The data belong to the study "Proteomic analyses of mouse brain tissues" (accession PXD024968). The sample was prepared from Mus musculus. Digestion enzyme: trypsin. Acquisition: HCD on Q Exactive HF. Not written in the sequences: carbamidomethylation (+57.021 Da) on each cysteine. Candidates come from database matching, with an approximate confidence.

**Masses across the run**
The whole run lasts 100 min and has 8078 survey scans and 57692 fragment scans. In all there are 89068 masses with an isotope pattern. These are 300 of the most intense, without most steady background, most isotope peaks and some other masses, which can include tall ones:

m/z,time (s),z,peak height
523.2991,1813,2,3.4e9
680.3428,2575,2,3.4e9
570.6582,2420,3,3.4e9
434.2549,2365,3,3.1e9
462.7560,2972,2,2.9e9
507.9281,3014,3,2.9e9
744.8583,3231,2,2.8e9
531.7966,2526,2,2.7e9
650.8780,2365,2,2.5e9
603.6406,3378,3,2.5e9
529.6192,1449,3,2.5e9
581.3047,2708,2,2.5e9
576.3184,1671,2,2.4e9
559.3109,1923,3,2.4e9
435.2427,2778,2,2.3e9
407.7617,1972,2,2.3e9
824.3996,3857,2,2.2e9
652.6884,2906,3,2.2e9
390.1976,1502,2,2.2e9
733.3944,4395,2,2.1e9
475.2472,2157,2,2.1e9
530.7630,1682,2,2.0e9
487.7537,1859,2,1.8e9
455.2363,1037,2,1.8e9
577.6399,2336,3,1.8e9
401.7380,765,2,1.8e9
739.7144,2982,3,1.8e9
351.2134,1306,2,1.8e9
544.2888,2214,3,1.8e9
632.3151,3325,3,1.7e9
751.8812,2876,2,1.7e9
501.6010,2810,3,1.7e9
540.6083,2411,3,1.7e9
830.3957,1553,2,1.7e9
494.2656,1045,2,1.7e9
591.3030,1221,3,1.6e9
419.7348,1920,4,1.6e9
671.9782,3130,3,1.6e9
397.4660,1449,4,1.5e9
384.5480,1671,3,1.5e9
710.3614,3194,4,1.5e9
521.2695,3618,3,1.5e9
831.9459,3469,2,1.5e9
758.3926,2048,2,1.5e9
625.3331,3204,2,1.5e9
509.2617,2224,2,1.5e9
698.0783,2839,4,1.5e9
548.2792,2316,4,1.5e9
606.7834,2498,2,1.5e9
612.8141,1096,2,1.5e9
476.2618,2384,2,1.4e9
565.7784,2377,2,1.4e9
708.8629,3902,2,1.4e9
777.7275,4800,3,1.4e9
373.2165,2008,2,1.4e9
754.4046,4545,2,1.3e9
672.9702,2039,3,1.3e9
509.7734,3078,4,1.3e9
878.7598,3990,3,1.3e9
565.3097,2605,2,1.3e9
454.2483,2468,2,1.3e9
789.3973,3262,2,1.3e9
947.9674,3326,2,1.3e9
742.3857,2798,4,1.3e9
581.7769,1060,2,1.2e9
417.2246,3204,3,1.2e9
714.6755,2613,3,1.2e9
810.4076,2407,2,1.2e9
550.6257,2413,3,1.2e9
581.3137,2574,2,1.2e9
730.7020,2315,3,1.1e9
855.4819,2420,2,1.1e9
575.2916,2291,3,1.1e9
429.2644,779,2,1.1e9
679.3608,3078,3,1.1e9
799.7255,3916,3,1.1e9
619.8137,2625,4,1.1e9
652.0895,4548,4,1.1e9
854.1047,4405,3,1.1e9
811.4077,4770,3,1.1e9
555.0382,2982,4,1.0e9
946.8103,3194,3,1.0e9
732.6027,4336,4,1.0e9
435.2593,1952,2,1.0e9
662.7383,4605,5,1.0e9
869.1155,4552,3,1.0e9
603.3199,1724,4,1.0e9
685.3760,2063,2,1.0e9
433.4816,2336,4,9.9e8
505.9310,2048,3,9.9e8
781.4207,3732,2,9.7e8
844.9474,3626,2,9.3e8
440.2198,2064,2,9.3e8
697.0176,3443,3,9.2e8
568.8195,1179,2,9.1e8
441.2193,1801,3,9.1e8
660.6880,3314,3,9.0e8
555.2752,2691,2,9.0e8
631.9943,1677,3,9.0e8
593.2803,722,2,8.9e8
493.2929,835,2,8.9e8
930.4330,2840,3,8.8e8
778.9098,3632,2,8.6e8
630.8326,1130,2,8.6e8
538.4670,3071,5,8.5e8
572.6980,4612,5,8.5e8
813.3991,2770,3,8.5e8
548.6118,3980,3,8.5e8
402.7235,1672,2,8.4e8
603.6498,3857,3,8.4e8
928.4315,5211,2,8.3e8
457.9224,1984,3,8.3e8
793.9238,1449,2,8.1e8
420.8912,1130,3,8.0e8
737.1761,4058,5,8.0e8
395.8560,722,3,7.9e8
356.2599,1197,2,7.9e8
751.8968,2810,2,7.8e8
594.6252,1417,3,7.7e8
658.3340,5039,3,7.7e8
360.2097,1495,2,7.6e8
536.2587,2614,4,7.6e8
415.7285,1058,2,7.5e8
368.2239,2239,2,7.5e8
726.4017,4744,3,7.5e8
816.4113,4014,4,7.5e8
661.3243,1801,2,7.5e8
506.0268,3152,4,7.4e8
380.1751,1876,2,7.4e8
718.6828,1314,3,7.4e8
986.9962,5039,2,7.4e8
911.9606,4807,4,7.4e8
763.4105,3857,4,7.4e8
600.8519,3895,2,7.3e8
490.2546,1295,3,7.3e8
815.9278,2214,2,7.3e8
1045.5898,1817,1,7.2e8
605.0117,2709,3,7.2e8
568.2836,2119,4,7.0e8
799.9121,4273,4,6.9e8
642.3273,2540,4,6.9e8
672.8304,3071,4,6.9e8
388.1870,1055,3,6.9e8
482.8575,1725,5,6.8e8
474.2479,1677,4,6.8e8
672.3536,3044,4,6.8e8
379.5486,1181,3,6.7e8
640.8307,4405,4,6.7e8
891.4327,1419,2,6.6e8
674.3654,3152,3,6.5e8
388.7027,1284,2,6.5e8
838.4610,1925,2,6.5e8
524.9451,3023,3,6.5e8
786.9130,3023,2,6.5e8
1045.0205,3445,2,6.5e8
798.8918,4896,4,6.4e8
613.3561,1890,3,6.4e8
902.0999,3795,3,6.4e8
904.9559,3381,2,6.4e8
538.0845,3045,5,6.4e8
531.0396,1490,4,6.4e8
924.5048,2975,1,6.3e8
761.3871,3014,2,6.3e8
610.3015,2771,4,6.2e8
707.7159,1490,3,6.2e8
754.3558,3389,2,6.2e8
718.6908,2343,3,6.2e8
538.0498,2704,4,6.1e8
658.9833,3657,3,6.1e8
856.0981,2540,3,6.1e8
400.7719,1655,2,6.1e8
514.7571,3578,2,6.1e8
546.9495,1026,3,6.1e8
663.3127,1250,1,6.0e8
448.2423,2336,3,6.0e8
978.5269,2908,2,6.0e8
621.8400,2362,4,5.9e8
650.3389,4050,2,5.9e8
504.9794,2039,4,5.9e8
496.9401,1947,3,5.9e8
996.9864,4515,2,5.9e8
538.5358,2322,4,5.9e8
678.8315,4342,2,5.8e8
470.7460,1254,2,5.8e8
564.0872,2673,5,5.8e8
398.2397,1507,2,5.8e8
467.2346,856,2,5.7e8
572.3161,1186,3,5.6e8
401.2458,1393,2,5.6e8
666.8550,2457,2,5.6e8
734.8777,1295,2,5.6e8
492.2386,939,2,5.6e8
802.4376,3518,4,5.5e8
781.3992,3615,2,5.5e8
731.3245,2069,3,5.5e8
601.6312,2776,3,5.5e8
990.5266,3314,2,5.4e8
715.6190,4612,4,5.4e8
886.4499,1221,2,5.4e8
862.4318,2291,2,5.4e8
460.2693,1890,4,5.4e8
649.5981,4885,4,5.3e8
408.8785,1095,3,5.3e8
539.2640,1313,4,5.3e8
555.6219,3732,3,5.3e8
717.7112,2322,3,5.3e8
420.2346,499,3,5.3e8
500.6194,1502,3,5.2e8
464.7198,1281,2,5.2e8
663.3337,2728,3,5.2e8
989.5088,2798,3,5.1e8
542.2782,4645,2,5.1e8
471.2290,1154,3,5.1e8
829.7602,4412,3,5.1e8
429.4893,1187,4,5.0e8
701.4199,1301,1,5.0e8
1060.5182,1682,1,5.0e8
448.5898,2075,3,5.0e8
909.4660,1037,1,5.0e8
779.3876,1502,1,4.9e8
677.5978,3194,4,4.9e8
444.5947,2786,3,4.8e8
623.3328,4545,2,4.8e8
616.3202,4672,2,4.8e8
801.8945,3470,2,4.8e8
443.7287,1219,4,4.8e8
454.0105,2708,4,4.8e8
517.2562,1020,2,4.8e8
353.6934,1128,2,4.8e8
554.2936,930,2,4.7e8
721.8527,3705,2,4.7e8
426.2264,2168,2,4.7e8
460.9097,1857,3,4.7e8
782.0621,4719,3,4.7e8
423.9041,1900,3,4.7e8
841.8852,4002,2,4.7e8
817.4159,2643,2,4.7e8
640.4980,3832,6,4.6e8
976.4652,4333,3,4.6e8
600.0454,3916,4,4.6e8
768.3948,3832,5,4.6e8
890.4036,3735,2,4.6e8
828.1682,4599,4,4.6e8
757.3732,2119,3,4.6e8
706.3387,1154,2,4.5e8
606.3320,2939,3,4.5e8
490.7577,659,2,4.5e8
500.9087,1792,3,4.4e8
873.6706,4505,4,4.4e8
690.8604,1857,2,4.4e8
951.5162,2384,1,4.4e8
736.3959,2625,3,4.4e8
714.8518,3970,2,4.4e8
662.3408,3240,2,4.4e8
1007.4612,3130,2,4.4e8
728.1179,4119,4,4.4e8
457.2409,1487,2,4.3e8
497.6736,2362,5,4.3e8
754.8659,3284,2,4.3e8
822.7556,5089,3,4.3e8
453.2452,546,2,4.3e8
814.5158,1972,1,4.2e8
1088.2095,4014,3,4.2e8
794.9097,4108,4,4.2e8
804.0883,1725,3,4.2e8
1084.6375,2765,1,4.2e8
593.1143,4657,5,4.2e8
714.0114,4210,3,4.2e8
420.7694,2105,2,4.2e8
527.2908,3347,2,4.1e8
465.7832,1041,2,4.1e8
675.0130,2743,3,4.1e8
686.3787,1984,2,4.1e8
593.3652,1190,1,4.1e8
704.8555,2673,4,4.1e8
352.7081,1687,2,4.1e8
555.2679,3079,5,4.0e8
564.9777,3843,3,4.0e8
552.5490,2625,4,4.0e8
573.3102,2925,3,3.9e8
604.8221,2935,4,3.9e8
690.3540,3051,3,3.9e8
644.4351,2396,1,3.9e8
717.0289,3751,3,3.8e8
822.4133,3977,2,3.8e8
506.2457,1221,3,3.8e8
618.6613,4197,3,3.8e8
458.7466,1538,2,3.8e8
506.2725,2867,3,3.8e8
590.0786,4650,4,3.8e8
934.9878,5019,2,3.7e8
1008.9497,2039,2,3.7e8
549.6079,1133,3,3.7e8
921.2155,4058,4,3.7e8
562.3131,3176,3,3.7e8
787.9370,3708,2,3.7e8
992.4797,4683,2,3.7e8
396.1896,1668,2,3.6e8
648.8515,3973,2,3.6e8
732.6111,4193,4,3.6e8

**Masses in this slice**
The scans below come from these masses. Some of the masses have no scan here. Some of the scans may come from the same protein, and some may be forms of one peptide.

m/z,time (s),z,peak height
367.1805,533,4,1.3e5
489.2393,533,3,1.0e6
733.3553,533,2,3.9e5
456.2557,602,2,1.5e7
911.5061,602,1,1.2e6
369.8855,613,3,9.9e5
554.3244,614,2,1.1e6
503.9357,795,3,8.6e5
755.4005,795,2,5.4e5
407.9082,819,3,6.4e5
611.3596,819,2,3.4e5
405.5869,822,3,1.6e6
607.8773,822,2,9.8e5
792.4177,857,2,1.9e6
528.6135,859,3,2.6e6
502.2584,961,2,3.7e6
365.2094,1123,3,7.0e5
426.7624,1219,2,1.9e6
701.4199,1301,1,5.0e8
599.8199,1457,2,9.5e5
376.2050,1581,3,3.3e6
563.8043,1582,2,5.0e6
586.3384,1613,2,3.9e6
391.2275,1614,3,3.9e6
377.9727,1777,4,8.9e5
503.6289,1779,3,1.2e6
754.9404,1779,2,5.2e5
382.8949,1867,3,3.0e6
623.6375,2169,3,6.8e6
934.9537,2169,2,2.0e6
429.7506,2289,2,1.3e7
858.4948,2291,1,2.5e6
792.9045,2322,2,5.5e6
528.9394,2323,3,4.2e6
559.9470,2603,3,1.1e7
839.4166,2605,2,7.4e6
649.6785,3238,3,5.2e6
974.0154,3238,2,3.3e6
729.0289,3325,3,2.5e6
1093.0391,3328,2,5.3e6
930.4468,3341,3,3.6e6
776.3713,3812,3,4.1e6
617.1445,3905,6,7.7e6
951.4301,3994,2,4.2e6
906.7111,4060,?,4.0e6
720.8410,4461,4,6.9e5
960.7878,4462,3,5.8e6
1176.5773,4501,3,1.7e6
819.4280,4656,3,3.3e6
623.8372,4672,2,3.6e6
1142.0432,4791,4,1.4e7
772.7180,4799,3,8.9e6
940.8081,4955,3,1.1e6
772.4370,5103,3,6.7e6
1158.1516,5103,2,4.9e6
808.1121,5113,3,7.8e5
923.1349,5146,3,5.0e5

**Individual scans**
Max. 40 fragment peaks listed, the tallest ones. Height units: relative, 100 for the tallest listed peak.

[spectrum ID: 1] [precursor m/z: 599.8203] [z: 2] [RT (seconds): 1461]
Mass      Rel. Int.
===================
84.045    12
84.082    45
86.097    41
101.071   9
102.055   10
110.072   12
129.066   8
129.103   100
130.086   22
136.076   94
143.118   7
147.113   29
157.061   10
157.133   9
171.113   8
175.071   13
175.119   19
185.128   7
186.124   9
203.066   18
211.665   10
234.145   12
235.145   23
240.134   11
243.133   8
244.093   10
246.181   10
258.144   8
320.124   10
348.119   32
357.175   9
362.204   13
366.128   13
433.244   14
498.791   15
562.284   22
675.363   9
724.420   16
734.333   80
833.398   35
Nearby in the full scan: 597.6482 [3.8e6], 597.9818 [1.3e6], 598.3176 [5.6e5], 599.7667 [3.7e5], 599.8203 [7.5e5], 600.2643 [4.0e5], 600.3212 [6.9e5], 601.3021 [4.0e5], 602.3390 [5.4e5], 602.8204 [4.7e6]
Marked peaks: 147.113: y1+, 246.181: y2+, 724.420: y6+, 498.791: y9++, 203.066: b2+, 129.103: y1-H2O+, 130.086: y1-NH3+, 175.071: a2+, 84.082: imm K-NH3, 86.097: imm L/I, 136.076: imm Y
First choice: SDSGKYTLTVK
Probability correct: 90%
Protein: Titin (Ttn, A2ASS6)

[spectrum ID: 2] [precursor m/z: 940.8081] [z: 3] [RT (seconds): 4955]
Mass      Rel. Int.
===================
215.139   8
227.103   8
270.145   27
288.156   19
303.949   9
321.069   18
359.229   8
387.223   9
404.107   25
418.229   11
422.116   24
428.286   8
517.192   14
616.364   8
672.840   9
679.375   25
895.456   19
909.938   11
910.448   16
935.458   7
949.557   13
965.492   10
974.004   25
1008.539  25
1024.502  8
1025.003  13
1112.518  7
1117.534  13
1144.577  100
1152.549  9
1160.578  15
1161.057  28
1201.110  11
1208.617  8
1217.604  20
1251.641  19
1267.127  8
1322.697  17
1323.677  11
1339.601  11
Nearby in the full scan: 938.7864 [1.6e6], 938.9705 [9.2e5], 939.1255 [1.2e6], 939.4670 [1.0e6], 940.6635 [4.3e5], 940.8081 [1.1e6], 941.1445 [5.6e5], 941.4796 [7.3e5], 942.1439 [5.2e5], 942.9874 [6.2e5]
Marked peaks: 679.375: y5+, 895.456: y7+, 1008.539: y8+, 1322.697: y12+, 909.938: y16++, 1024.502: y18++, 1117.534: y19++, 1161.057: y20++, 1217.604: y21++, 1267.127: y22++, 288.156: b3+, 387.223: b4+, 1323.677: b24++, 1152.549: y20-NH3++, 1208.617: y21-H2O++, 270.145: b3-H2O+, 359.229: a4+, 910.448: y16++ isotope, 1025.003: y18++ isotope
First choice: TSVVLSWTKPDFDGGSIITDYLVER + a sodium ion in place of a proton (+21.982 Da) (site open)
Probability correct: 40%
Alternative assignments: another sequence or form 60%
Protein: Titin (Ttn, A2ASS6), if the peptide is right

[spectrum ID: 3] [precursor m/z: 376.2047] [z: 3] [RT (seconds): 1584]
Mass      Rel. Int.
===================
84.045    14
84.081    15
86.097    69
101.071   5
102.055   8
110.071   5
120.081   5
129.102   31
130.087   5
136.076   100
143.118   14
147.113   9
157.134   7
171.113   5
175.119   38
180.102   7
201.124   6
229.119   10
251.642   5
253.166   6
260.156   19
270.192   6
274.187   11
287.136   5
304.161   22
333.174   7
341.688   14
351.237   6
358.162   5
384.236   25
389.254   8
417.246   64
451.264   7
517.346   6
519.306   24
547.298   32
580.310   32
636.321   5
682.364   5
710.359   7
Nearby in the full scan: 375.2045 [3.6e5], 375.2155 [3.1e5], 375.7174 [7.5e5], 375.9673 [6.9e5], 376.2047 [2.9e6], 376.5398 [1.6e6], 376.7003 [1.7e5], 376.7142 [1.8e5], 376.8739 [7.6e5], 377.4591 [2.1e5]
Marked peaks: 175.119: y1+, 304.161: y2+, 417.246: y3+, 580.310: y4+, 270.192: b2+, 384.236: b3+, 547.298: b4+, 710.359: b5+, 287.136: y2-NH3+, 253.166: b2-NH3+, 519.306: a4+, 682.364: a5+, 84.045: imm E-H2O, 86.097: imm L/I, 102.055: imm E, 136.076: imm Y
First choice: IRNYYLER
Probability correct: 99%
Protein: Titin (Ttn, A2ASS6)

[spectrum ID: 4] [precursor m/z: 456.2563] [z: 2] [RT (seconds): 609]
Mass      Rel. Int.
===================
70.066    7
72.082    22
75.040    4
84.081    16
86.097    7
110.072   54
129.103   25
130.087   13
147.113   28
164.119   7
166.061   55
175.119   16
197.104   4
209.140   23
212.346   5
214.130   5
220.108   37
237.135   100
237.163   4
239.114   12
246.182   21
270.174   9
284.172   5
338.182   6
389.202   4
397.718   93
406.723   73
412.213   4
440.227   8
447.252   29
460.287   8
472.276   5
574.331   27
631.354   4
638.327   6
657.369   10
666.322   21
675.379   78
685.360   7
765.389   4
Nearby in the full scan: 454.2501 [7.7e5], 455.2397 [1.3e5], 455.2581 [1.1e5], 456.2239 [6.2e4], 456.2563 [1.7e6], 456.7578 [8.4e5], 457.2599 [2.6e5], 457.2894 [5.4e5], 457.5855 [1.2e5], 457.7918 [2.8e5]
Marked peaks: 175.119: y1+, 460.287: y4+, 574.331: y5+, 675.379: y6+, 406.723: y7++, 237.135: b2+, 338.182: b3+, 657.369: y6-H2O+, 397.718: y7-H2O++, 209.140: a2+, 447.252: parent-H2O++, 239.114: HT internal, 72.082: imm V, 86.097: imm L/I, 110.072: imm H
First choice: VHTNATIR
Probability correct: 99%
Protein: Titin (Ttn, A2ASS6)

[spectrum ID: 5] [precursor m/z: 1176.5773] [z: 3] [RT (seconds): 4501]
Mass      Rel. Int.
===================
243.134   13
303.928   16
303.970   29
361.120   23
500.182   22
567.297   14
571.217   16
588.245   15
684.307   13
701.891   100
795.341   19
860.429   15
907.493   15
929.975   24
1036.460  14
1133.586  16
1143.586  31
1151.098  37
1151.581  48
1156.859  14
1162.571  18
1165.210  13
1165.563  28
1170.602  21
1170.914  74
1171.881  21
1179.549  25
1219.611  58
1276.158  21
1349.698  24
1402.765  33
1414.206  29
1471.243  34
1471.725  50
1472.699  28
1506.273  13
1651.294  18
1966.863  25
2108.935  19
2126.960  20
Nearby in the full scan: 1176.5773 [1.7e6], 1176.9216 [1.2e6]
Marked peaks: 567.297: y4+, 907.493: y7+, 1133.586: y9+, 1402.765: y11+, 701.891: y11++, 929.975: y15++, 1151.098: y19++, 1219.611: y20++, 1276.158: y21++, 1349.698: y22++, 1414.206: y23++, 1506.273: y25++, 588.245: b5+, 500.182: b4-NH3+, 571.217: b5-NH3+, 684.307: b6-NH3+, 2108.935: b18-NH3+, 1472.699: b25-NH3++, 1170.602: parent-H2O+++, 1170.914: parent-NH3+++, 243.134: LE internal
First choice: QVCEALEFLHSQNIGHFDIRPENIIYQTR
Probability correct: 90%
Protein: Titin (Ttn, A2ASS6)

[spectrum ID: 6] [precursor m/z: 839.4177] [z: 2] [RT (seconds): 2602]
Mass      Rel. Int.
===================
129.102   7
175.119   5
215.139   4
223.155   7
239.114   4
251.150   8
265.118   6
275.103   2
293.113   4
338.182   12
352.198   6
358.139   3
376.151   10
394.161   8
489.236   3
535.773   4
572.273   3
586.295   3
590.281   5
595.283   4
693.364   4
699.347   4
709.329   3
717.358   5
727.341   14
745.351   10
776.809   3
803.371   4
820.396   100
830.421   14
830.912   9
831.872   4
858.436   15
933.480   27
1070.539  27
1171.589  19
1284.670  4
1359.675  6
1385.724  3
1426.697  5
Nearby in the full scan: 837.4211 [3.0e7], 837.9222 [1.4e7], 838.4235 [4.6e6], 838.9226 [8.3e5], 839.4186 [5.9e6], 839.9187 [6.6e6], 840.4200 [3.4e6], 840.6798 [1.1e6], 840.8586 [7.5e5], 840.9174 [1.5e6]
Marked peaks: 175.119: y1+, 338.182: y2+, 595.283: y5+, 820.396: y7+, 933.480: y8+, 1070.539: y9+, 535.773: y9++, 1171.589: y10+, 586.295: y10++, 1284.670: y11+, 1385.724: y12+, 693.364: y12++, 293.113: b2+, 394.161: b3+, 745.351: b6+, 858.436: b7+, 803.371: y7-NH3+, 275.103: b2-H2O+, 376.151: b3-H2O+, 489.236: b4-H2O+, 590.281: b5-H2O+, 727.341: b6-H2O+, 265.118: a2+, 717.358: a6+, 215.139: TL internal, 223.155: HL-CO internal, 239.114: TH internal, 251.150: HL internal, 352.198: LTH internal
First choice: EYTLTHLPQGAEYR
Probability correct: 99%
Protein: Titin (Ttn, A2ASS6)

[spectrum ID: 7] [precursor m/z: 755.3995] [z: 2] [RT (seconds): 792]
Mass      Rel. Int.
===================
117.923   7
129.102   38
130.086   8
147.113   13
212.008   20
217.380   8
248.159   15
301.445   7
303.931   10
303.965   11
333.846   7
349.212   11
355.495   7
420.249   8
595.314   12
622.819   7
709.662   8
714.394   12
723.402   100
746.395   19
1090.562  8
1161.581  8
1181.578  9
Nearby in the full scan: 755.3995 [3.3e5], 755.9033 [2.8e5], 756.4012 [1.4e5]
Marked peaks: 147.113: y1+, 248.159: y2+, 349.212: y3+, 420.249: y4+, 1090.562: b9+, 1161.581: b10+, 129.102: y1-H2O+, 130.086: y1-NH3+, 622.819: b11-H2O++, 723.402: parent-CH4SO++, 746.395: parent-H2O++
First choice: LKETDRM(ox)SIATTK
Probability correct: 90%
Protein: Titin (Ttn, A2ASS6)

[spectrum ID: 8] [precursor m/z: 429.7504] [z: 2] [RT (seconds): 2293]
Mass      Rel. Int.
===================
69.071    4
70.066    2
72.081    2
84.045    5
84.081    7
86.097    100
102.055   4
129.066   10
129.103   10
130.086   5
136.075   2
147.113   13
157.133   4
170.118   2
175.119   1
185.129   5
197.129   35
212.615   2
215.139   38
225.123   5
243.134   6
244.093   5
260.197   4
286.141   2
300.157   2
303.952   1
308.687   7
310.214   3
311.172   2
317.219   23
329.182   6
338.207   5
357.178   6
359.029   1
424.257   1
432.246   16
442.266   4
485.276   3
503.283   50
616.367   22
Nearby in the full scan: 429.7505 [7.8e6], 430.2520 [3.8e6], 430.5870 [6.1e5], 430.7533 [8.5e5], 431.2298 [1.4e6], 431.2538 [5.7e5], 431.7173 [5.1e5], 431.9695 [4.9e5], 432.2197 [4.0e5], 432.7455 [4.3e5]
Marked peaks: 147.113: y1+, 260.197: y2+, 317.219: y3+, 432.246: y4+, 503.283: y5+, 616.367: y6+, 308.687: y6++, 243.134: b2+, 129.103: y1-H2O+, 130.086: y1-NH3+, 485.276: y5-H2O+, 225.123: b2-H2O+, 338.207: b3-H2O+, 102.055: a1+, 215.139: a2+, 157.133: IA-CO internal, 185.129: IA internal, 244.093: ADG internal, 286.141: DGL internal, 300.157: IAD internal, 357.178: IADG internal, 84.045: imm E-H2O, 84.081: imm K-NH3, 86.097: imm L/I
First choice: EIIADGLK
Probability correct: 99%
Protein: Titin (Ttn, A2ASS6)

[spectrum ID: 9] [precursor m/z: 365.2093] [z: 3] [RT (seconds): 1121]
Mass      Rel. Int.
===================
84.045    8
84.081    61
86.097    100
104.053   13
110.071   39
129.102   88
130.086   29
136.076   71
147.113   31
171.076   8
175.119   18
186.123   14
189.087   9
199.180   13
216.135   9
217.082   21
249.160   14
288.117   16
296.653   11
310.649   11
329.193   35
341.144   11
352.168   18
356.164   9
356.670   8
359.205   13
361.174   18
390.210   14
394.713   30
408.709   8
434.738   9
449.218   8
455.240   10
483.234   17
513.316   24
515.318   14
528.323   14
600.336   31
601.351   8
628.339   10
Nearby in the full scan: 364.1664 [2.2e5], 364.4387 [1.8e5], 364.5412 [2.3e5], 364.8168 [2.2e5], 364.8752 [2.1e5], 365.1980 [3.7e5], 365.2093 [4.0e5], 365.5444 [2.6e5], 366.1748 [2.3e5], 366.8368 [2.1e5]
Marked peaks: 147.113: y1+, 483.234: b3+, 310.649: b4++, 361.174: b5++, 129.102: y1-H2O+, 130.086: y1-NH3+, 352.168: b5-H2O++, 408.709: b6-H2O++, 455.240: a3+, 359.205: parent-H2O+++, 84.081: imm K-NH3, 86.097: imm L/I, 110.071: imm H, 136.076: imm Y
First choice: RYYHTLIK
Probability correct: 99%
Protein: Titin (Ttn, A2ASS6)
Likely interfering peptide: TDAIPGR, 2+, precursor 365.20. Ions: 175.119: y1+, 217.082: b2+, 288.117: b3+, 329.193: y3+, 513.316: y5+, 628.339: y6+

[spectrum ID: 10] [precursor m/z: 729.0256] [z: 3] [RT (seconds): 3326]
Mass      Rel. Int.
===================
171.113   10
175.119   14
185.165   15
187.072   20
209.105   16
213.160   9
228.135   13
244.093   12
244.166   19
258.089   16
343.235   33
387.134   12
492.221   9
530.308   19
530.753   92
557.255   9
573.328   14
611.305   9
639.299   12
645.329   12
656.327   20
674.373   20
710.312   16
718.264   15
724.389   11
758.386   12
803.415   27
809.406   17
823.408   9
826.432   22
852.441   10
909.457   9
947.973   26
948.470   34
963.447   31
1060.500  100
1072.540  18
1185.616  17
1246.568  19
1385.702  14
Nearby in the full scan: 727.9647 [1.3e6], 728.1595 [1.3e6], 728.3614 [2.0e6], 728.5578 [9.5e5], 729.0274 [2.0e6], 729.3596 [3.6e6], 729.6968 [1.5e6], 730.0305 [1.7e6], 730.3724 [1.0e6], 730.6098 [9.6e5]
Marked peaks: 343.235: y3+, 573.328: y5+, 674.373: y6+, 803.415: y7+, 963.447: y8+, 1060.500: y9+, 530.753: y9++, 1246.568: y11+, 213.160: b2+, 656.327: b6+, 826.432: b8+, 639.299: b6-NH3+, 809.406: b8-NH3+, 185.165: a2+, 171.113: IG internal, 187.072: GE internal, 228.135: GIG internal, 244.093: EN internal, 258.089: PC internal, 387.134: EPC internal
First choice: VLAENEIGIGEPCETTEPVK
Probability correct: 99%
Protein: Titin (Ttn, A2ASS6)

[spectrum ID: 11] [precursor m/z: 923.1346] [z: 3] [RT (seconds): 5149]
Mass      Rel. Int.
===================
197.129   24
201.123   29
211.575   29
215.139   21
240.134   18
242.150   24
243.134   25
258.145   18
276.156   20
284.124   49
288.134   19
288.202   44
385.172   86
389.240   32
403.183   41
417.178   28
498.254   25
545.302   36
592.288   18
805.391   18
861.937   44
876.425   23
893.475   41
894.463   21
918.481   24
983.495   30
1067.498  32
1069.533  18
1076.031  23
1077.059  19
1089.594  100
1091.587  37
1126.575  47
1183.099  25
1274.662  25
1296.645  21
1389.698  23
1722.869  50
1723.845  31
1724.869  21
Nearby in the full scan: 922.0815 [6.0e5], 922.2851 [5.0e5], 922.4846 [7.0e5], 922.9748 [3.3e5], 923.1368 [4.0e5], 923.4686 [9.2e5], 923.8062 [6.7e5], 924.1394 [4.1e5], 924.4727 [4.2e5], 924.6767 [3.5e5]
Marked peaks: no assignments
First choice: unassigned

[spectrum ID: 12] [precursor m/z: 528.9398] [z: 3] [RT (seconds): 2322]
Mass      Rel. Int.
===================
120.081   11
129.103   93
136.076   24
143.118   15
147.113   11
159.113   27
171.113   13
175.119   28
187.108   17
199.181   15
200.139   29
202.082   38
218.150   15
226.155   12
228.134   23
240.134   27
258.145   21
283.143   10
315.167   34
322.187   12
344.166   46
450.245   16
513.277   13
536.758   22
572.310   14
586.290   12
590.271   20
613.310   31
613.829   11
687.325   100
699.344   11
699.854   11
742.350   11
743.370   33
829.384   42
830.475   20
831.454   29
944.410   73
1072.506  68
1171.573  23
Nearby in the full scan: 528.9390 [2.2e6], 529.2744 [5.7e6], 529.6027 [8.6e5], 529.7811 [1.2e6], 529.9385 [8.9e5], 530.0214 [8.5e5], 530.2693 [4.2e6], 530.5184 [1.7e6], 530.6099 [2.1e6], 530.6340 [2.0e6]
Marked peaks: 175.119: y1+, 322.187: y2+, 450.245: y3+, 613.310: y4+, 742.350: y5+, 829.384: y6+, 944.410: y7+, 1072.506: y8+, 536.758: y8++, 1171.573: y9+, 586.290: y9++, 699.854: y11++, 743.370: y12++, 187.108: b2+, 283.143: b3-H2O+, 159.113: a2+, 200.139: NL-CO internal, 202.082: SN internal, 228.134: NL internal, 315.167: SNL internal, 120.081: imm F, 136.076: imm Y
First choice: VSNLVKDSEYQFR
Probability correct: 99%
Protein: Titin (Ttn, A2ASS6)

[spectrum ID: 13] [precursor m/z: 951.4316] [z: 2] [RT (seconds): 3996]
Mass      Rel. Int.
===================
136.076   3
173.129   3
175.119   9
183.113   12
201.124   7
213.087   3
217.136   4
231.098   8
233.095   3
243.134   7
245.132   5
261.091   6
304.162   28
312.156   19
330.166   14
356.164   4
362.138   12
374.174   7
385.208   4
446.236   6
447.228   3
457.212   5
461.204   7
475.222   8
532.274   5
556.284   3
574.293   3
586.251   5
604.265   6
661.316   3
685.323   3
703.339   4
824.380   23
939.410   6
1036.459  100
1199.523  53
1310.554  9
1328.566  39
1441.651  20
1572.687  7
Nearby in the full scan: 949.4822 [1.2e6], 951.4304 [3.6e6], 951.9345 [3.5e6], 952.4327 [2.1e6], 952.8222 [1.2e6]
Marked peaks: 175.119: y1+, 304.162: y2+, 532.274: y4+, 661.316: y5+, 824.380: y6+, 939.410: y7+, 1036.459: y8+, 1199.523: y9+, 1328.566: y10+, 1441.651: y11+, 1572.687: y12+, 201.124: b2+, 330.166: b3+, 461.204: b4+, 574.293: b5+, 703.339: b6+, 1310.554: y10-H2O+, 183.113: b2-H2O+, 312.156: b3-H2O+, 556.284: b5-H2O+, 685.323: b6-H2O+, 173.129: a2+, 213.087: PD internal, 217.136: ML-CO internal, 231.098: TE internal, 233.095: EM-CO internal, 243.134: LE internal, 245.132: ML internal, 261.091: EM internal, 356.164: EML-H2O internal, 362.138: TEM internal, 374.174: EML internal, 475.222: TEML internal, 136.076: imm Y
First choice: VTEMLEYPDYELDER
Probability correct: 99%
Protein: Titin (Ttn, A2ASS6)

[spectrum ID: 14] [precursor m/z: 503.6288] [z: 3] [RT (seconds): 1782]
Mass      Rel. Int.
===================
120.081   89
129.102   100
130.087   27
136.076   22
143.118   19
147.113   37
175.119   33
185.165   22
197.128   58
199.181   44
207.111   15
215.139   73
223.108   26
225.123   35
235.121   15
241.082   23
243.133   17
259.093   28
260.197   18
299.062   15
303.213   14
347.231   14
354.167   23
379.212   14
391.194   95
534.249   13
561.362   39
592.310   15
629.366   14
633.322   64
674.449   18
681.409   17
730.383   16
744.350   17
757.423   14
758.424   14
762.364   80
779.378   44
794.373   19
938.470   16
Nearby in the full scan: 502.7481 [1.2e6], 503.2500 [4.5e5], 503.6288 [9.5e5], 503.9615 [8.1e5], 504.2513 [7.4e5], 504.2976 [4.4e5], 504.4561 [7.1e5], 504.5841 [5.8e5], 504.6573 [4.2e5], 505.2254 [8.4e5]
Marked peaks: 147.113: y1+, 260.197: y2+, 347.231: y3+, 561.362: y5+, 674.449: y6+, 681.409: y12++, 354.167: b6++, 129.102: y1-H2O+, 130.087: y1-NH3+, 629.366: y11-NH3++, 207.111: a2+, 120.081: imm F
First choice: FSKTENKITLSIK
Probability correct: 99%
Protein: Titin (Ttn, A2ASS6)

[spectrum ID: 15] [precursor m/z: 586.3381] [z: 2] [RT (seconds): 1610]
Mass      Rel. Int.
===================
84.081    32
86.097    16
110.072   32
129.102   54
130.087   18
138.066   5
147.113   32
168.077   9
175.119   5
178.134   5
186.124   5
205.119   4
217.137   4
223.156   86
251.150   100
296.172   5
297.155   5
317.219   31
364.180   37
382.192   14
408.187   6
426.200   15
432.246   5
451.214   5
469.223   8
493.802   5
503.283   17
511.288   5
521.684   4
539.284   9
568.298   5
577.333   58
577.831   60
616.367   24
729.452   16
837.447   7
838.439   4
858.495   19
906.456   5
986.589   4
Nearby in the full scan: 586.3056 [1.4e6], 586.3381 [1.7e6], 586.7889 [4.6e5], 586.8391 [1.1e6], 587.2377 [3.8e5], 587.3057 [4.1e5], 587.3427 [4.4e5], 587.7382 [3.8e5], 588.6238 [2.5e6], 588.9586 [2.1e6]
Relative to scan 8, the neutral mass is about 313.18 Da heavier. Shared peaks include that scan's y1+, y3+, y4+, y5+ and y6+.
Marked peaks: 147.113: y1+, 317.219: y3+, 432.246: y4+, 503.283: y5+, 616.367: y6+, 729.452: y7+, 858.495: y8+, 986.589: y9+, 493.802: y9++, 129.102: y1-H2O+, 130.087: y1-NH3+, 168.077: b2-H2O+, 296.172: b3-H2O+, 297.155: b3-NH3+, 426.200: b4-NH3+, 539.284: b5-NH3+, 837.447: b8-H2O+, 838.439: b8-NH3+, 577.333: parent-H2O++, 577.831: parent-NH3++, 186.124: GK internal, 84.081: imm K-NH3, 86.097: imm L/I
First choice: QGKEIIADGLK
Probability correct: 99%
Protein: Titin (Ttn, A2ASS6)

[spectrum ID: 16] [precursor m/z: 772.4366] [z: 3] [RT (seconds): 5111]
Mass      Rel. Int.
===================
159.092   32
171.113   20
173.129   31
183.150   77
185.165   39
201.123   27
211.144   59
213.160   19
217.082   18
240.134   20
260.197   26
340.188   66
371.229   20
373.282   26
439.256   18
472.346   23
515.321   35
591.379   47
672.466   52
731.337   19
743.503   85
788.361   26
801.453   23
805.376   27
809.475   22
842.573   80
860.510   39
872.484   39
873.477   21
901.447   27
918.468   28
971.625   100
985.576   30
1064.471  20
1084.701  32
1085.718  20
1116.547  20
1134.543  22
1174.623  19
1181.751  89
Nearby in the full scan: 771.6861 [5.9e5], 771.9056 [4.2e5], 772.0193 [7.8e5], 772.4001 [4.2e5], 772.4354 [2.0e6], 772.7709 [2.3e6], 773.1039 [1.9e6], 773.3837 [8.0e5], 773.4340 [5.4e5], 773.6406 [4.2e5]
Marked peaks: 260.197: y2+, 373.282: y3+, 472.346: y4+, 672.466: y6+, 743.503: y7+, 842.573: y8+, 1084.701: y10+, 1181.751: y11+, 591.379: y11++, 918.468: b9+, 1134.543: b11+, 240.134: b3-H2O+, 731.337: b7-NH3+, 788.361: b8-NH3+, 901.447: b9-NH3+, 171.113: GI internal, 173.129: IS-CO internal, 183.150: PL-CO internal, 185.165: IV-CO internal, 201.123: IS internal, 211.144: PL internal, 213.160: IV internal, 217.082: SE internal, 340.188: EPL internal, 371.229: VASI internal, 439.256: PLEV internal
First choice: VSAQNTFGISEPLEVASIVIIK
Probability correct: 99%
Protein: Titin (Ttn, A2ASS6)

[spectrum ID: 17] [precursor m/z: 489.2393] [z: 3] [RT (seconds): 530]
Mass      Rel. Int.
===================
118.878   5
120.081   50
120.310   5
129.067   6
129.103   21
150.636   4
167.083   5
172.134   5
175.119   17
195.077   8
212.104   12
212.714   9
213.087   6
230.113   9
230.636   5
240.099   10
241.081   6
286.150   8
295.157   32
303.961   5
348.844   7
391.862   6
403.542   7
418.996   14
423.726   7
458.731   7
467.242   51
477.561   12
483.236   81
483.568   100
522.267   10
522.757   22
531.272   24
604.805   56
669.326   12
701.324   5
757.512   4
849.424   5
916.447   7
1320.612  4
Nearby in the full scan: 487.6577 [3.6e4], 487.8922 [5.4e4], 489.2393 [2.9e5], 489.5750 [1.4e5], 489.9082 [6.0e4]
Marked peaks: 175.119: y1+, 230.636: y3++, 295.157: y4++, 423.726: y6++, 467.242: y7++, 531.272: y8++, 604.805: y9++, 403.542: y9+++, 669.326: y10++, 286.150: y2-H2O+, 701.324: y5-NH3+, 916.447: y7-NH3+, 458.731: y7-NH3++, 522.267: y8-H2O++, 522.757: y8-NH3++, 1320.612: y10-NH3+, 240.099: b2-H2O+, 241.081: b2-NH3+, 230.113: a2+, 483.236: parent-H2O+++, 483.568: parent-NH3+++, 120.081: imm F
First choice: QEFQSKEERER
Probability correct: 99%
Protein: Titin (Ttn, A2ASS6)

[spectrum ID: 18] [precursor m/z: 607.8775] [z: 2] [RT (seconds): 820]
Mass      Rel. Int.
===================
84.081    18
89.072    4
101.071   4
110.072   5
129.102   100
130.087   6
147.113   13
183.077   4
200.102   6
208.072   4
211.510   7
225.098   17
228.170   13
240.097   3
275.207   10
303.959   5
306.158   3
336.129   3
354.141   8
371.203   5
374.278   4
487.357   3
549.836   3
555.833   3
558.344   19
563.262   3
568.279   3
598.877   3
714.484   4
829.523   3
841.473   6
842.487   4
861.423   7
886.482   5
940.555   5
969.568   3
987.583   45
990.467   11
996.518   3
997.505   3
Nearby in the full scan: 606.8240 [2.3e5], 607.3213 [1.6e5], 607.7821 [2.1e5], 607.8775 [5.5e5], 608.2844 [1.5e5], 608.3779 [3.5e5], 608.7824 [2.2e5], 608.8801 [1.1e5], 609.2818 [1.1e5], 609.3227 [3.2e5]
Marked peaks: 147.113: y1+, 275.207: y2+, 374.278: y3+, 487.357: y4+, 714.484: y6+, 829.523: y7+, 987.583: y9+, 558.344: y10++, 228.170: b2+, 841.473: b8+, 940.555: b9+, 129.102: y1-H2O+, 130.087: y1-NH3+, 969.568: y9-H2O+, 549.836: y10-NH3++, 306.158: b6-H2O++, 598.877: parent-H2O++, 84.081: imm K-NH3, 101.071: imm Q
First choice: VKGTDQVLVKK
Probability correct: 99%
Protein: Titin (Ttn, A2ASS6)

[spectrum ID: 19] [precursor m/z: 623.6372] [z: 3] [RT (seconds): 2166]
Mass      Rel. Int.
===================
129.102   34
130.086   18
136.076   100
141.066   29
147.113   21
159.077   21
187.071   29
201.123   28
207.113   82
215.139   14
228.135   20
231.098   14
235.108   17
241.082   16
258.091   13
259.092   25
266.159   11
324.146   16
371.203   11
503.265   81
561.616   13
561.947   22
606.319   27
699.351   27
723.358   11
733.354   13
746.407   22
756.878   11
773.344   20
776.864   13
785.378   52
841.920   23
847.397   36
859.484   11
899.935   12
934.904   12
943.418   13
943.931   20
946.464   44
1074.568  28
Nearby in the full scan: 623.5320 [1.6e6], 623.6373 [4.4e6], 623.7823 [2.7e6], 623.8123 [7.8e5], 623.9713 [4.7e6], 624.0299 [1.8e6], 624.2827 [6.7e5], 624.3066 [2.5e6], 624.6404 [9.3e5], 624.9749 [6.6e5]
Marked peaks: 147.113: y1+, 503.265: y4+, 733.354: y6+, 847.397: y7+, 946.464: y8+, 1074.568: y9+, 606.319: y10++, 699.351: y11++, 785.378: y13++, 841.920: y14++, 561.616: y14+++, 187.071: b2+, 129.102: y1-H2O+, 130.086: y1-NH3+, 776.864: y13-NH3++, 159.077: a2+, 231.098: TE internal, 258.091: PC internal, 266.159: HK internal, 324.146: WH internal, 561.947: y14+++ isotope
First choice: ADLGDWHKVNTEPCVK
Probability correct: 99%
Protein: Titin (Ttn, A2ASS6)

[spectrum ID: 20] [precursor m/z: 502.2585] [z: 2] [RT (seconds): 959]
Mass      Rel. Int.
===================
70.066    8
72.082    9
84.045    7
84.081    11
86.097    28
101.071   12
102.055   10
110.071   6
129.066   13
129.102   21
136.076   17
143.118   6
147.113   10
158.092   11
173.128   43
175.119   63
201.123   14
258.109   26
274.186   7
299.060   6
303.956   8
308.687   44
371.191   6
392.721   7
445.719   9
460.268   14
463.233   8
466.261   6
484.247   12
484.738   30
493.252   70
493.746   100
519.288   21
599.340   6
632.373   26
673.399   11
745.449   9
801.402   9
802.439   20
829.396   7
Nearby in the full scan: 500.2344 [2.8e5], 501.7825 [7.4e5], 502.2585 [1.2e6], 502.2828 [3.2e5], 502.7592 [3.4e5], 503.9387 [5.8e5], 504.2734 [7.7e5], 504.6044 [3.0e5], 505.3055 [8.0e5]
Marked peaks: 175.119: y1+, 274.186: y2+, 460.268: y3+, 308.687: y4++, 829.396: b7+, 599.340: y4-NH3+, 801.402: y6-NH3+, 101.071: a1+, 158.092: a2+, 493.252: parent-H2O++, 493.746: parent-NH3++, 72.082: imm V, 84.045: imm Q-NH3
First choice: QGSDRWVR
Probability correct: 99%
Protein: Titin (Ttn, A2ASS6)

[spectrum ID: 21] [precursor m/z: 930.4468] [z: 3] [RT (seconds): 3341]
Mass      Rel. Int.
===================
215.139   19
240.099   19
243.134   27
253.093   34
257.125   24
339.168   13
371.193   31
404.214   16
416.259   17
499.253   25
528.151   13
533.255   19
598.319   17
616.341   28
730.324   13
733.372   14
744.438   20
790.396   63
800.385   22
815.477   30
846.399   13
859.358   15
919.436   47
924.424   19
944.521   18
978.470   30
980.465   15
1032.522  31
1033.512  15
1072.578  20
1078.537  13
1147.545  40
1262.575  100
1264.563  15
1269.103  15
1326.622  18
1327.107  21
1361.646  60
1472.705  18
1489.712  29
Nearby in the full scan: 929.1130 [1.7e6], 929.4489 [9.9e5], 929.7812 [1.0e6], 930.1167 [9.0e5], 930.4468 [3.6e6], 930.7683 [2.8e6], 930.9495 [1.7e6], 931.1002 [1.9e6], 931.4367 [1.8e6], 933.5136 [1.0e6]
Marked peaks: 416.259: y3+, 616.341: y5+, 744.438: y6+, 815.477: y7+, 944.521: y8+, 1269.103: y20++, 1326.622: y21++, 253.093: b2+, 528.151: b4+, 730.324: b11++, 859.358: b13++, 924.424: parent-H2O+++, 371.193: ELQ internal
First choice: HDCDLLREQYEEEKEAKAELQR
Probability correct: 40%
Alternative assignments: another sequence or form 60%

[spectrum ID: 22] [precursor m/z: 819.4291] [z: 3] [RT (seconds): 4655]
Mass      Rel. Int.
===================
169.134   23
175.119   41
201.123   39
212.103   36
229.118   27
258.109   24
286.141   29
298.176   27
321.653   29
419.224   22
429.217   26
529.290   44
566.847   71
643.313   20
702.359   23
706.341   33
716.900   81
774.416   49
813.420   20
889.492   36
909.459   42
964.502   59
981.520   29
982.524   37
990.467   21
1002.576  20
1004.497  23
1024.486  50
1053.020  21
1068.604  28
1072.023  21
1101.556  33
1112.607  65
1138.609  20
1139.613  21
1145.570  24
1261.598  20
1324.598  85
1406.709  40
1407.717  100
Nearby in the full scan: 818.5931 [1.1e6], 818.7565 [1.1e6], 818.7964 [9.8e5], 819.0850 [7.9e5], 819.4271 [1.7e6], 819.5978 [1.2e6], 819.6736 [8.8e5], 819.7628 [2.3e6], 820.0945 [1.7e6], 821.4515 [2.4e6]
Marked peaks: 175.119: y1+, 566.847: y9++, 716.900: y13++, 774.416: y14++, 964.502: y18++, 529.290: b4+, 909.459: b8+, 1024.486: b9+, 1324.598: b13+, 889.492: y7-NH3+, 1002.576: y8-NH3+, 813.420: parent-H2O+++, 201.123: DI-CO internal, 229.118: DI internal
First choice: VSWRPPADDGGADILGYILERR
Probability correct: 60%
Alternative assignments: another sequence or form 40%
Protein: Titin (Ttn, A2ASS6), if the peptide is right

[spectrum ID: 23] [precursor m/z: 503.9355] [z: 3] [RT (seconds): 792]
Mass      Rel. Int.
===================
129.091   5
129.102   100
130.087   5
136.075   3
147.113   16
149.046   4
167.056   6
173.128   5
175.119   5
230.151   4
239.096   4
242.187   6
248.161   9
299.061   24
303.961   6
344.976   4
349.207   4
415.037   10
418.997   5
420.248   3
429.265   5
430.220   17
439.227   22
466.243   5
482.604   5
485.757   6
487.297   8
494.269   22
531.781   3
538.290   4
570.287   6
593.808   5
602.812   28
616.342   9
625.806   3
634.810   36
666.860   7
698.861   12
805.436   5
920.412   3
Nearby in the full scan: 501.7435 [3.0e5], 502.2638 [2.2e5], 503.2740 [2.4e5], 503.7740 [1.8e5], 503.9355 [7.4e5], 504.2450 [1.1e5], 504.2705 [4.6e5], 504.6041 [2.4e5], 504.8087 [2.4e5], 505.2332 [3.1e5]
Same neutral mass as scan 7, at another charge and at about the same time. Shared peaks include that scan's y1+, y2+, y3+ and y4+.
Marked peaks: 147.113: y1+, 248.161: y2+, 349.207: y3+, 420.248: y4+, 570.287: y10++, 634.810: y11++, 698.861: y12++, 466.243: y12+++, 242.187: b2+, 129.102: y1-H2O+, 130.087: y1-NH3+, 230.151: y2-H2O+, 538.290: y10-CH4SO++, 602.812: y11-CH4SO++, 625.806: y11-H2O++, 666.860: y12-CH4SO++, 482.604: parent-CH4SO+++
First choice: LKETDRM(ox)SIATTK
Probability correct: 99%
Protein: Titin (Ttn, A2ASS6)

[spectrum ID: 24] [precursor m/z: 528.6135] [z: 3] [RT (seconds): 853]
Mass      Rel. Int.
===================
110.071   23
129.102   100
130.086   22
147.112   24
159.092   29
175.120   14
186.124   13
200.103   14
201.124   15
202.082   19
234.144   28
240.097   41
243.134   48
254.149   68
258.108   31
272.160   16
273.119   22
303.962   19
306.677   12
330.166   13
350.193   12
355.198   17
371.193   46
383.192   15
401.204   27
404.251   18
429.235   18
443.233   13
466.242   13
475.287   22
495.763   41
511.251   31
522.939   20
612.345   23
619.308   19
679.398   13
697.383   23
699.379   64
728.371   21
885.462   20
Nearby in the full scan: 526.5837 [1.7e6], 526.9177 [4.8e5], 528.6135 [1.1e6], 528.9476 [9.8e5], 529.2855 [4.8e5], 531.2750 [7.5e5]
Marked peaks: 147.112: y1+, 234.144: y2+, 404.251: y4+, 475.287: y5+, 612.345: y6+, 306.677: y6++, 728.371: y14++, 186.124: b2+, 699.379: b7+, 350.193: b7++, 885.462: b8+, 443.233: b8++, 619.308: b12++, 129.102: y1-H2O+, 130.086: y1-NH3+, 522.939: parent-NH3+++, 110.071: imm H, 159.092: imm W
First choice: KGKGEQAWSHAGISK
Probability correct: 99%
Protein: Titin (Ttn, A2ASS6)

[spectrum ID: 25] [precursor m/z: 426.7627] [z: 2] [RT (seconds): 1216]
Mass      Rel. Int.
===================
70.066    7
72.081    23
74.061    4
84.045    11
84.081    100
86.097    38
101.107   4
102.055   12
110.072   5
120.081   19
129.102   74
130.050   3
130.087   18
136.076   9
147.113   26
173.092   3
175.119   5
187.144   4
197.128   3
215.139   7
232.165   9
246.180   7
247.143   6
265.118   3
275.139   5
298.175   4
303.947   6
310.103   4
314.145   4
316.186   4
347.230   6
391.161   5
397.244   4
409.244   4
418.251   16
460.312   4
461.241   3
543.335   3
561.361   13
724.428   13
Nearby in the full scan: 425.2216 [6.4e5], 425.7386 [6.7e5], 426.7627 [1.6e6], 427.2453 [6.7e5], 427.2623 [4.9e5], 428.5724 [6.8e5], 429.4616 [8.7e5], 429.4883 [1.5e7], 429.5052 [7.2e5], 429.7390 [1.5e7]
Relative to scan 1, this peptide measures about 346.12 Da lighter. Shared peaks include that scan's y1+, y2+ and y6+.
Marked peaks: 147.113: y1+, 246.180: y2+, 347.230: y3+, 460.312: y4+, 561.361: y5+, 724.428: y6+, 129.102: y1-H2O+, 130.087: y1-NH3+, 275.139: b2-NH3+, 101.107: a1+, 418.251: parent-NH3++, 298.175: TLT-H2O internal, 316.186: TLT internal, 72.081: imm V, 74.061: imm T, 84.081: imm K-NH3, 86.097: imm L/I, 136.076: imm Y
First choice: KYTLTVK
Probability correct: 99%
Protein: Titin (Ttn, A2ASS6) (or a close relative)

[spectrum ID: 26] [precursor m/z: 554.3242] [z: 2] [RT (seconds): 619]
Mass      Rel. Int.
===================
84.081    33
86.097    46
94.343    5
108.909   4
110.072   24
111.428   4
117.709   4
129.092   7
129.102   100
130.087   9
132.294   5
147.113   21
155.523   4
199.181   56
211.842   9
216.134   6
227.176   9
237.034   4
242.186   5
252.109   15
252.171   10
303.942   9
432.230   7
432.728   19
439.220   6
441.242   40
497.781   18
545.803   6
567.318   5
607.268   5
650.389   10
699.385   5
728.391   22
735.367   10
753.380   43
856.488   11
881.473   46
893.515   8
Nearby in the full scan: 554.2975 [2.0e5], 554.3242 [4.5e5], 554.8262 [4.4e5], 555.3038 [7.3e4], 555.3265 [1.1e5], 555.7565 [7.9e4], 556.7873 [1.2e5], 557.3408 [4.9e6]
Marked peaks: 147.113: y1+, 439.220: y3+, 567.318: y4+, 753.380: y6+, 881.473: y7+, 441.242: y7++, 497.781: y8++, 227.176: b2+, 129.102: y1-H2O+, 130.087: y1-NH3+, 735.367: y6-H2O+, 432.728: y7-NH3++, 199.181: a2+, 242.186: IK internal, 84.081: imm K-NH3, 86.097: imm L/I
First choice: LIKGEKYEK
Probability correct: 99%
Protein: Succinyl-CoA:3-ketoacid coenzyme A transferase 1, mitochondrial (Oxct1, Q9D0K2)

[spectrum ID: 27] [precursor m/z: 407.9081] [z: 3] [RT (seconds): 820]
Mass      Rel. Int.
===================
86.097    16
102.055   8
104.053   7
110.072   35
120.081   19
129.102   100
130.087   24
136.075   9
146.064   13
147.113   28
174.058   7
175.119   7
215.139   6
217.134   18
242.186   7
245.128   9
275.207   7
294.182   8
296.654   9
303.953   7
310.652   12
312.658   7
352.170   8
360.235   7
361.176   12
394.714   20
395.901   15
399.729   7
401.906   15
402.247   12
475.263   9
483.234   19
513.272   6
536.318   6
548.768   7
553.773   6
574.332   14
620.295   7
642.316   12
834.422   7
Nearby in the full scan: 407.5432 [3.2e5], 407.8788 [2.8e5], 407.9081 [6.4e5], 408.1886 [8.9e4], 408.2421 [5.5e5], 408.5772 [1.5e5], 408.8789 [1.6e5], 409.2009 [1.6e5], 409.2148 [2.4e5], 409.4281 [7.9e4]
Relative to scan 9, the neutral mass is about 128.10 Da heavier. The peaks in common include scan 9's b3+, b4++, b5++ and y1+.
Marked peaks: 147.113: y1+, 275.207: y2+, 483.234: b3+, 620.295: b4+, 310.652: b4++, 361.176: b5++, 834.422: b6+, 129.102: y1-H2O+, 130.087: y1-NH3+, 352.170: b5-H2O++, 401.906: parent-H2O+++, 86.097: imm L/I, 110.072: imm H, 136.075: imm Y
First choice: RYYHTLIKK
Probability correct: 99%
Protein: Titin (Ttn, A2ASS6)

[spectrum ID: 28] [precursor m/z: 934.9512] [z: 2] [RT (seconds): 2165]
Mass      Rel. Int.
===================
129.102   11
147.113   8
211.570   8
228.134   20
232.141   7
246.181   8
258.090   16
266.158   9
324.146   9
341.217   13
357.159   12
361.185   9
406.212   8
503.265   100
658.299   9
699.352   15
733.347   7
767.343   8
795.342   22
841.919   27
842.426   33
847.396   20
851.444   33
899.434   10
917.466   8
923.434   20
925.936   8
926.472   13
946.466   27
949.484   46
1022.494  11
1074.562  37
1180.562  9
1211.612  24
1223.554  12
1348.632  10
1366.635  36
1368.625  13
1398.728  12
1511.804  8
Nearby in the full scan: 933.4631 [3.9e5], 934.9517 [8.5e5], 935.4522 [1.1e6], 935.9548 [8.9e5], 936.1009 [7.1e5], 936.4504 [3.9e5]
Same neutral mass as scan 19, in a different charge state and at about the same time. Shared peaks include scan 19's y1+, y4+, y6+, y7+, y8+, y9+, y11++ and y14++.
Marked peaks: 147.113: y1+, 246.181: y2+, 406.212: y3+, 503.265: y4+, 733.347: y6+, 847.396: y7+, 946.466: y8+, 1074.562: y9+, 1211.612: y10+, 699.352: y11++, 841.919: y14++, 899.434: y15++, 795.342: b7+, 923.434: b8+, 1022.494: b9+, 1366.635: b12+, 129.102: y1-H2O+, 1348.632: b12-H2O+, 767.343: a7+, 925.936: parent-H2O++, 258.090: PC internal, 324.146: WH internal, 357.159: PCV internal, 842.426: y14++ isotope
First choice: ADLGDWHKVNTEPCVK
Probability correct: 99%
Protein: Titin (Ttn, A2ASS6)

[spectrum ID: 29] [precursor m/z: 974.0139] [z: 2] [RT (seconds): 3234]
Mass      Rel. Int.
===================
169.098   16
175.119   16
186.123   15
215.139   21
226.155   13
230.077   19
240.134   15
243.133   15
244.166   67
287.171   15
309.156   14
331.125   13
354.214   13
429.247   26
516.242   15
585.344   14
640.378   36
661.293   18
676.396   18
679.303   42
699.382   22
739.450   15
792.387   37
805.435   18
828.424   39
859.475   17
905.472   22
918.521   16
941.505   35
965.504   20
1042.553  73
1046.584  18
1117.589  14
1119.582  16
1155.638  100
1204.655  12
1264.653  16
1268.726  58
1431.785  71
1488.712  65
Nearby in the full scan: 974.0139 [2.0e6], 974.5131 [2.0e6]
Marked peaks: 244.166: y2+, 429.247: y4+, 699.382: y7+, 828.424: y8+, 941.505: y9+, 1042.553: y10+, 1155.638: y11+, 1268.726: y12+, 1431.785: y13+, 859.475: y16++, 230.077: b2+, 331.125: b3+, 516.242: b5+, 679.303: b6+, 792.387: b7+, 905.472: b8+, 226.155: y2-H2O+, 354.214: y3-H2O+, 661.293: b6-H2O+, 965.504: parent-NH3++, 186.123: GK internal, 215.139: LT internal, 243.133: IE internal, 287.171: TGK internal
First choice: NDTGKYILTIENGVGQPK
Probability correct: 99%
Protein: Titin (Ttn, A2ASS6)

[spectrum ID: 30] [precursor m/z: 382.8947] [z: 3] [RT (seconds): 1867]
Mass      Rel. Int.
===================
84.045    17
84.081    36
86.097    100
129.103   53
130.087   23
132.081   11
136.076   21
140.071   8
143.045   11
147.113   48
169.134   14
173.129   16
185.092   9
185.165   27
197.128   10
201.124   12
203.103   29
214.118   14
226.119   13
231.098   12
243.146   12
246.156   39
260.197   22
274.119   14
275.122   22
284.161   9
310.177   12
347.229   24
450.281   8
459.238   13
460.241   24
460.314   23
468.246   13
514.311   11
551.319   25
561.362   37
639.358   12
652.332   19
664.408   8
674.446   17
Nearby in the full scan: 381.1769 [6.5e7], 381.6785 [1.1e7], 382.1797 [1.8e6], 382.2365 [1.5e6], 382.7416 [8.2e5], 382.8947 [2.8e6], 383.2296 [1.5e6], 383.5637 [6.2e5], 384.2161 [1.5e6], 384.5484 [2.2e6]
Against scan 14, this peptide measures about 362.20 Da lighter. Shared peaks include scan 14's y1+, y2+, y3+, y5+ and y6+.
Marked peaks: 147.113: y1+, 260.197: y2+, 347.229: y3+, 460.314: y4+, 561.362: y5+, 674.446: y6+, 231.098: b2+, 129.103: y1-H2O+, 130.087: y1-NH3+, 450.281: y8-NH3++, 514.311: y9-H2O++, 203.103: a2+, 173.129: LS-CO internal, 201.124: LS internal, 243.146: NK internal, 84.045: imm E-H2O, 84.081: imm K-NH3, 86.097: imm L/I
First choice: TENKITLSIK
Probability correct: 99%
Protein: Titin (Ttn, A2ASS6)

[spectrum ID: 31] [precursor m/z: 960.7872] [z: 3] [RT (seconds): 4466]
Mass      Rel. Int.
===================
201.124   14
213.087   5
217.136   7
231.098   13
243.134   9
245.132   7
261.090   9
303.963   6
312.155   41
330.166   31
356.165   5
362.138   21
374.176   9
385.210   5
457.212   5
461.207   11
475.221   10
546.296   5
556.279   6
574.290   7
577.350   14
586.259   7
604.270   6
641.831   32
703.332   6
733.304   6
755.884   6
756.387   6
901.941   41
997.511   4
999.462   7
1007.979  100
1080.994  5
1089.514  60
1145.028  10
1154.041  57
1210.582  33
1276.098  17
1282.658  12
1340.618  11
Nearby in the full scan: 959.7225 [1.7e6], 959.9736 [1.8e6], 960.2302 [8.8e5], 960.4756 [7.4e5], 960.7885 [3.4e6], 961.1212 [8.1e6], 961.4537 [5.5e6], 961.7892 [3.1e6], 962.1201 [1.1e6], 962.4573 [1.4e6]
Compared with scan 13, this peptide measures about 978.49 Da heavier. Recurring here: scan 13's b2+, b3+, b4+, b5+ and b6+. Moved by the same mass: that scan's y2+ to 1282.658 (y10+ here).
Marked peaks: 577.350: y5+, 997.511: y8+, 1282.658: y10+, 641.831: y10++, 755.884: y12++, 901.941: y14++, 1007.979: y16++, 1089.514: y17++, 1154.041: y18++, 1210.582: y19++, 1276.098: y20++, 1340.618: y21++, 201.124: b2+, 330.166: b3+, 461.207: b4+, 574.290: b5+, 703.332: b6+, 999.462: y16-NH3++, 1080.994: y17-NH3++, 1145.028: y18-H2O++, 312.155: b3-H2O+, 556.279: b5-H2O+, 546.296: a5+, 213.087: PD internal, 217.136: ML-CO internal, 231.098: TE internal, 243.134: LE internal, 245.132: ML internal, 261.090: EM internal, 356.165: EML-H2O internal, 362.138: TEM internal, 374.176: EML internal, 475.221: TEML internal, 733.304: PDYELD internal, 756.387: y12++ isotope
First choice: VTEMLEYPDYELDERYQEGVFVR
Probability correct: 99%
Protein: Titin (Ttn, A2ASS6)

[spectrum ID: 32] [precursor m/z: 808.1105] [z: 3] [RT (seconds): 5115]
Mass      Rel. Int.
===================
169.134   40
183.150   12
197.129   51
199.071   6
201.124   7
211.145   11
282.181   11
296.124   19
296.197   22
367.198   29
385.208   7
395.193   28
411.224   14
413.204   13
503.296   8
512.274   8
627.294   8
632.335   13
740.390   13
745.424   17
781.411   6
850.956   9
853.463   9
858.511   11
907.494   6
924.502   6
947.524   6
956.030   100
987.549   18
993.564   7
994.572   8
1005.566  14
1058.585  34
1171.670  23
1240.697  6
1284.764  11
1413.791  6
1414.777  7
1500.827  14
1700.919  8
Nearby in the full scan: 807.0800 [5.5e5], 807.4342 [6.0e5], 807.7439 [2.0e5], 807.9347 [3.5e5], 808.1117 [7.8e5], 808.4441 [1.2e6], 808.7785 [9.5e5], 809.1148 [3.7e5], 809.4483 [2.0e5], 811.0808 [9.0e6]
Marked peaks: 503.296: y4+, 632.335: y5+, 745.424: y6+, 858.511: y7+, 987.549: y8+, 1058.585: y9+, 1171.670: y10+, 1284.764: y11+, 1413.791: y12+, 1500.827: y13+, 1700.919: y15+, 850.956: y15++, 907.494: y16++, 956.030: y17++, 1005.566: y18++, 413.204: b4+, 512.274: b5+, 947.524: y17-NH3++, 199.071: b2-H2O+, 296.124: b3-H2O+, 395.193: b4-H2O+, 385.208: a4+, 169.134: PV-CO internal, 183.150: PL-CO internal, 197.129: PV internal, 211.145: PL internal, 282.181: PLA internal, 296.197: PVV internal, 411.224: PLAE internal
First choice: ESPVVPLAESELLAEILEEARK
Probability correct: 99%
Protein: Trans-1,2-dihydrobenzene-1,2-diol dehydrogenase (Dhdh, Q9DBB8)

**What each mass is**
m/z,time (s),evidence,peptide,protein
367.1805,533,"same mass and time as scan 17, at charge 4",QEFQSKEERER,Ttn
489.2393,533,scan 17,QEFQSKEERER,Ttn
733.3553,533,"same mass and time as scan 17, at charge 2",QEFQSKEERER,Ttn
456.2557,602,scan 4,VHTNATIR,Ttn
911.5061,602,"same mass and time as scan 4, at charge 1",VHTNATIR,Ttn
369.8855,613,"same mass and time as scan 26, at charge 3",LIKGEKYEK,Oxct1
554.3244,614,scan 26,LIKGEKYEK,Oxct1
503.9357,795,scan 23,LKETDRM(ox)SIATTK,Ttn
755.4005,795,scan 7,LKETDRM(ox)SIATTK,Ttn
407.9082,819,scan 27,RYYHTLIKK,Ttn
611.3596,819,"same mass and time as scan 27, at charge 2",RYYHTLIKK,Ttn
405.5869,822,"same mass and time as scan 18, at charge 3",VKGTDQVLVKK,Ttn
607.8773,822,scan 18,VKGTDQVLVKK,Ttn
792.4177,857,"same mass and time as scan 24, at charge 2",KGKGEQAWSHAGISK,Ttn
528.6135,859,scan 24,KGKGEQAWSHAGISK,Ttn
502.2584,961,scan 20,QGSDRWVR,Ttn
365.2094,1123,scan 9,RYYHTLIK,Ttn
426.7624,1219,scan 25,KYTLTVK,Ttn (or a close relative)
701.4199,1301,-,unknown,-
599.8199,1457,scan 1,SDSGKYTLTVK,Ttn
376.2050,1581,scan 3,IRNYYLER,Ttn
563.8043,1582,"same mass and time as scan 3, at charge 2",IRNYYLER,Ttn
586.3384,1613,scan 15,QGKEIIADGLK,Ttn
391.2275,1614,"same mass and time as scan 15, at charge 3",QGKEIIADGLK,Ttn
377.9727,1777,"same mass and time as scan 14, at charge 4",FSKTENKITLSIK,Ttn
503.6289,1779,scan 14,FSKTENKITLSIK,Ttn
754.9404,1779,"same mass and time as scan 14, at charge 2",FSKTENKITLSIK,Ttn
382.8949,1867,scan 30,TENKITLSIK,Ttn
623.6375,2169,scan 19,ADLGDWHKVNTEPCVK,Ttn
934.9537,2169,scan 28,ADLGDWHKVNTEPCVK,Ttn
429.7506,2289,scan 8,EIIADGLK,Ttn
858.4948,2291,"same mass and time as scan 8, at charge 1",EIIADGLK,Ttn
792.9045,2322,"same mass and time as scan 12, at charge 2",VSNLVKDSEYQFR,Ttn
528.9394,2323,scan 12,VSNLVKDSEYQFR,Ttn
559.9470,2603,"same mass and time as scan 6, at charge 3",EYTLTHLPQGAEYR,Ttn
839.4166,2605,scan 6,EYTLTHLPQGAEYR,Ttn
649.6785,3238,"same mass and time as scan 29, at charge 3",NDTGKYILTIENGVGQPK,Ttn
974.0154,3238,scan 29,NDTGKYILTIENGVGQPK,Ttn
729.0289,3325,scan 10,VLAENEIGIGEPCETTEPVK,Ttn
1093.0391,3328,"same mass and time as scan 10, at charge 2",VLAENEIGIGEPCETTEPVK,Ttn
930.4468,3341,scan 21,HDCDLLREQYEEEKEAKAELQR (only a guess),-
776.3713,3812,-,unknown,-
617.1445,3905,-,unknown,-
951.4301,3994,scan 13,VTEMLEYPDYELDER,Ttn
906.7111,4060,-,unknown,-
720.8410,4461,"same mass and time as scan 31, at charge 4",VTEMLEYPDYELDERYQEGVFVR,Ttn
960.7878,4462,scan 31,VTEMLEYPDYELDERYQEGVFVR,Ttn
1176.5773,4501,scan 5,QVCEALEFLHSQNIGHFDIRPENIIYQTR,Ttn
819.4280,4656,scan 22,VSWRPPADDGGADILGYILERR (uncertain),"Ttn, if the peptide is right"
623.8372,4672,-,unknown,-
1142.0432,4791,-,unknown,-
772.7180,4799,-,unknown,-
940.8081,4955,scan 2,"TSVVLSWTKPDFDGGSIITDYLVER plus a sodium ion in place of a proton (+21.982 Da), site not determined (only a guess)","Ttn, if the peptide is right"
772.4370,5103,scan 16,VSAQNTFGISEPLEVASIVIIK,Ttn
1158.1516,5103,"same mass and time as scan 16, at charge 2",VSAQNTFGISEPLEVASIVIIK,Ttn
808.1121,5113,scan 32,ESPVVPLAESELLAEILEEARK,Dhdh
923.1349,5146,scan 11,unknown,-

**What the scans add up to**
- Scans 1, 3, 4, 5, 6, 7, 8, 9, 10, 12, 13, 14, 15, 16, 17, 18, 19, 20, 23, 24, 25, 27, 28, 29, 30 and 31: 24 peptides of Titin (Ttn, A2ASS6). These scans cover residues 29126-29143, 29228-29247, 29291-29305, 29401-29413, 29507-29519, 29684-29691, 30084-30099, 30477-30489, 30902-30912, 31180-31187, 31880-31893, 31916-31938, 32587-32608, 32645-32652, 32753-32763, 33073-33083, 33143-33171, 33313-33321 and 33681-33691 of its 35213 residues. 1 of the peptides could also come from a close relative. Scans 2 and 22 may belong here too.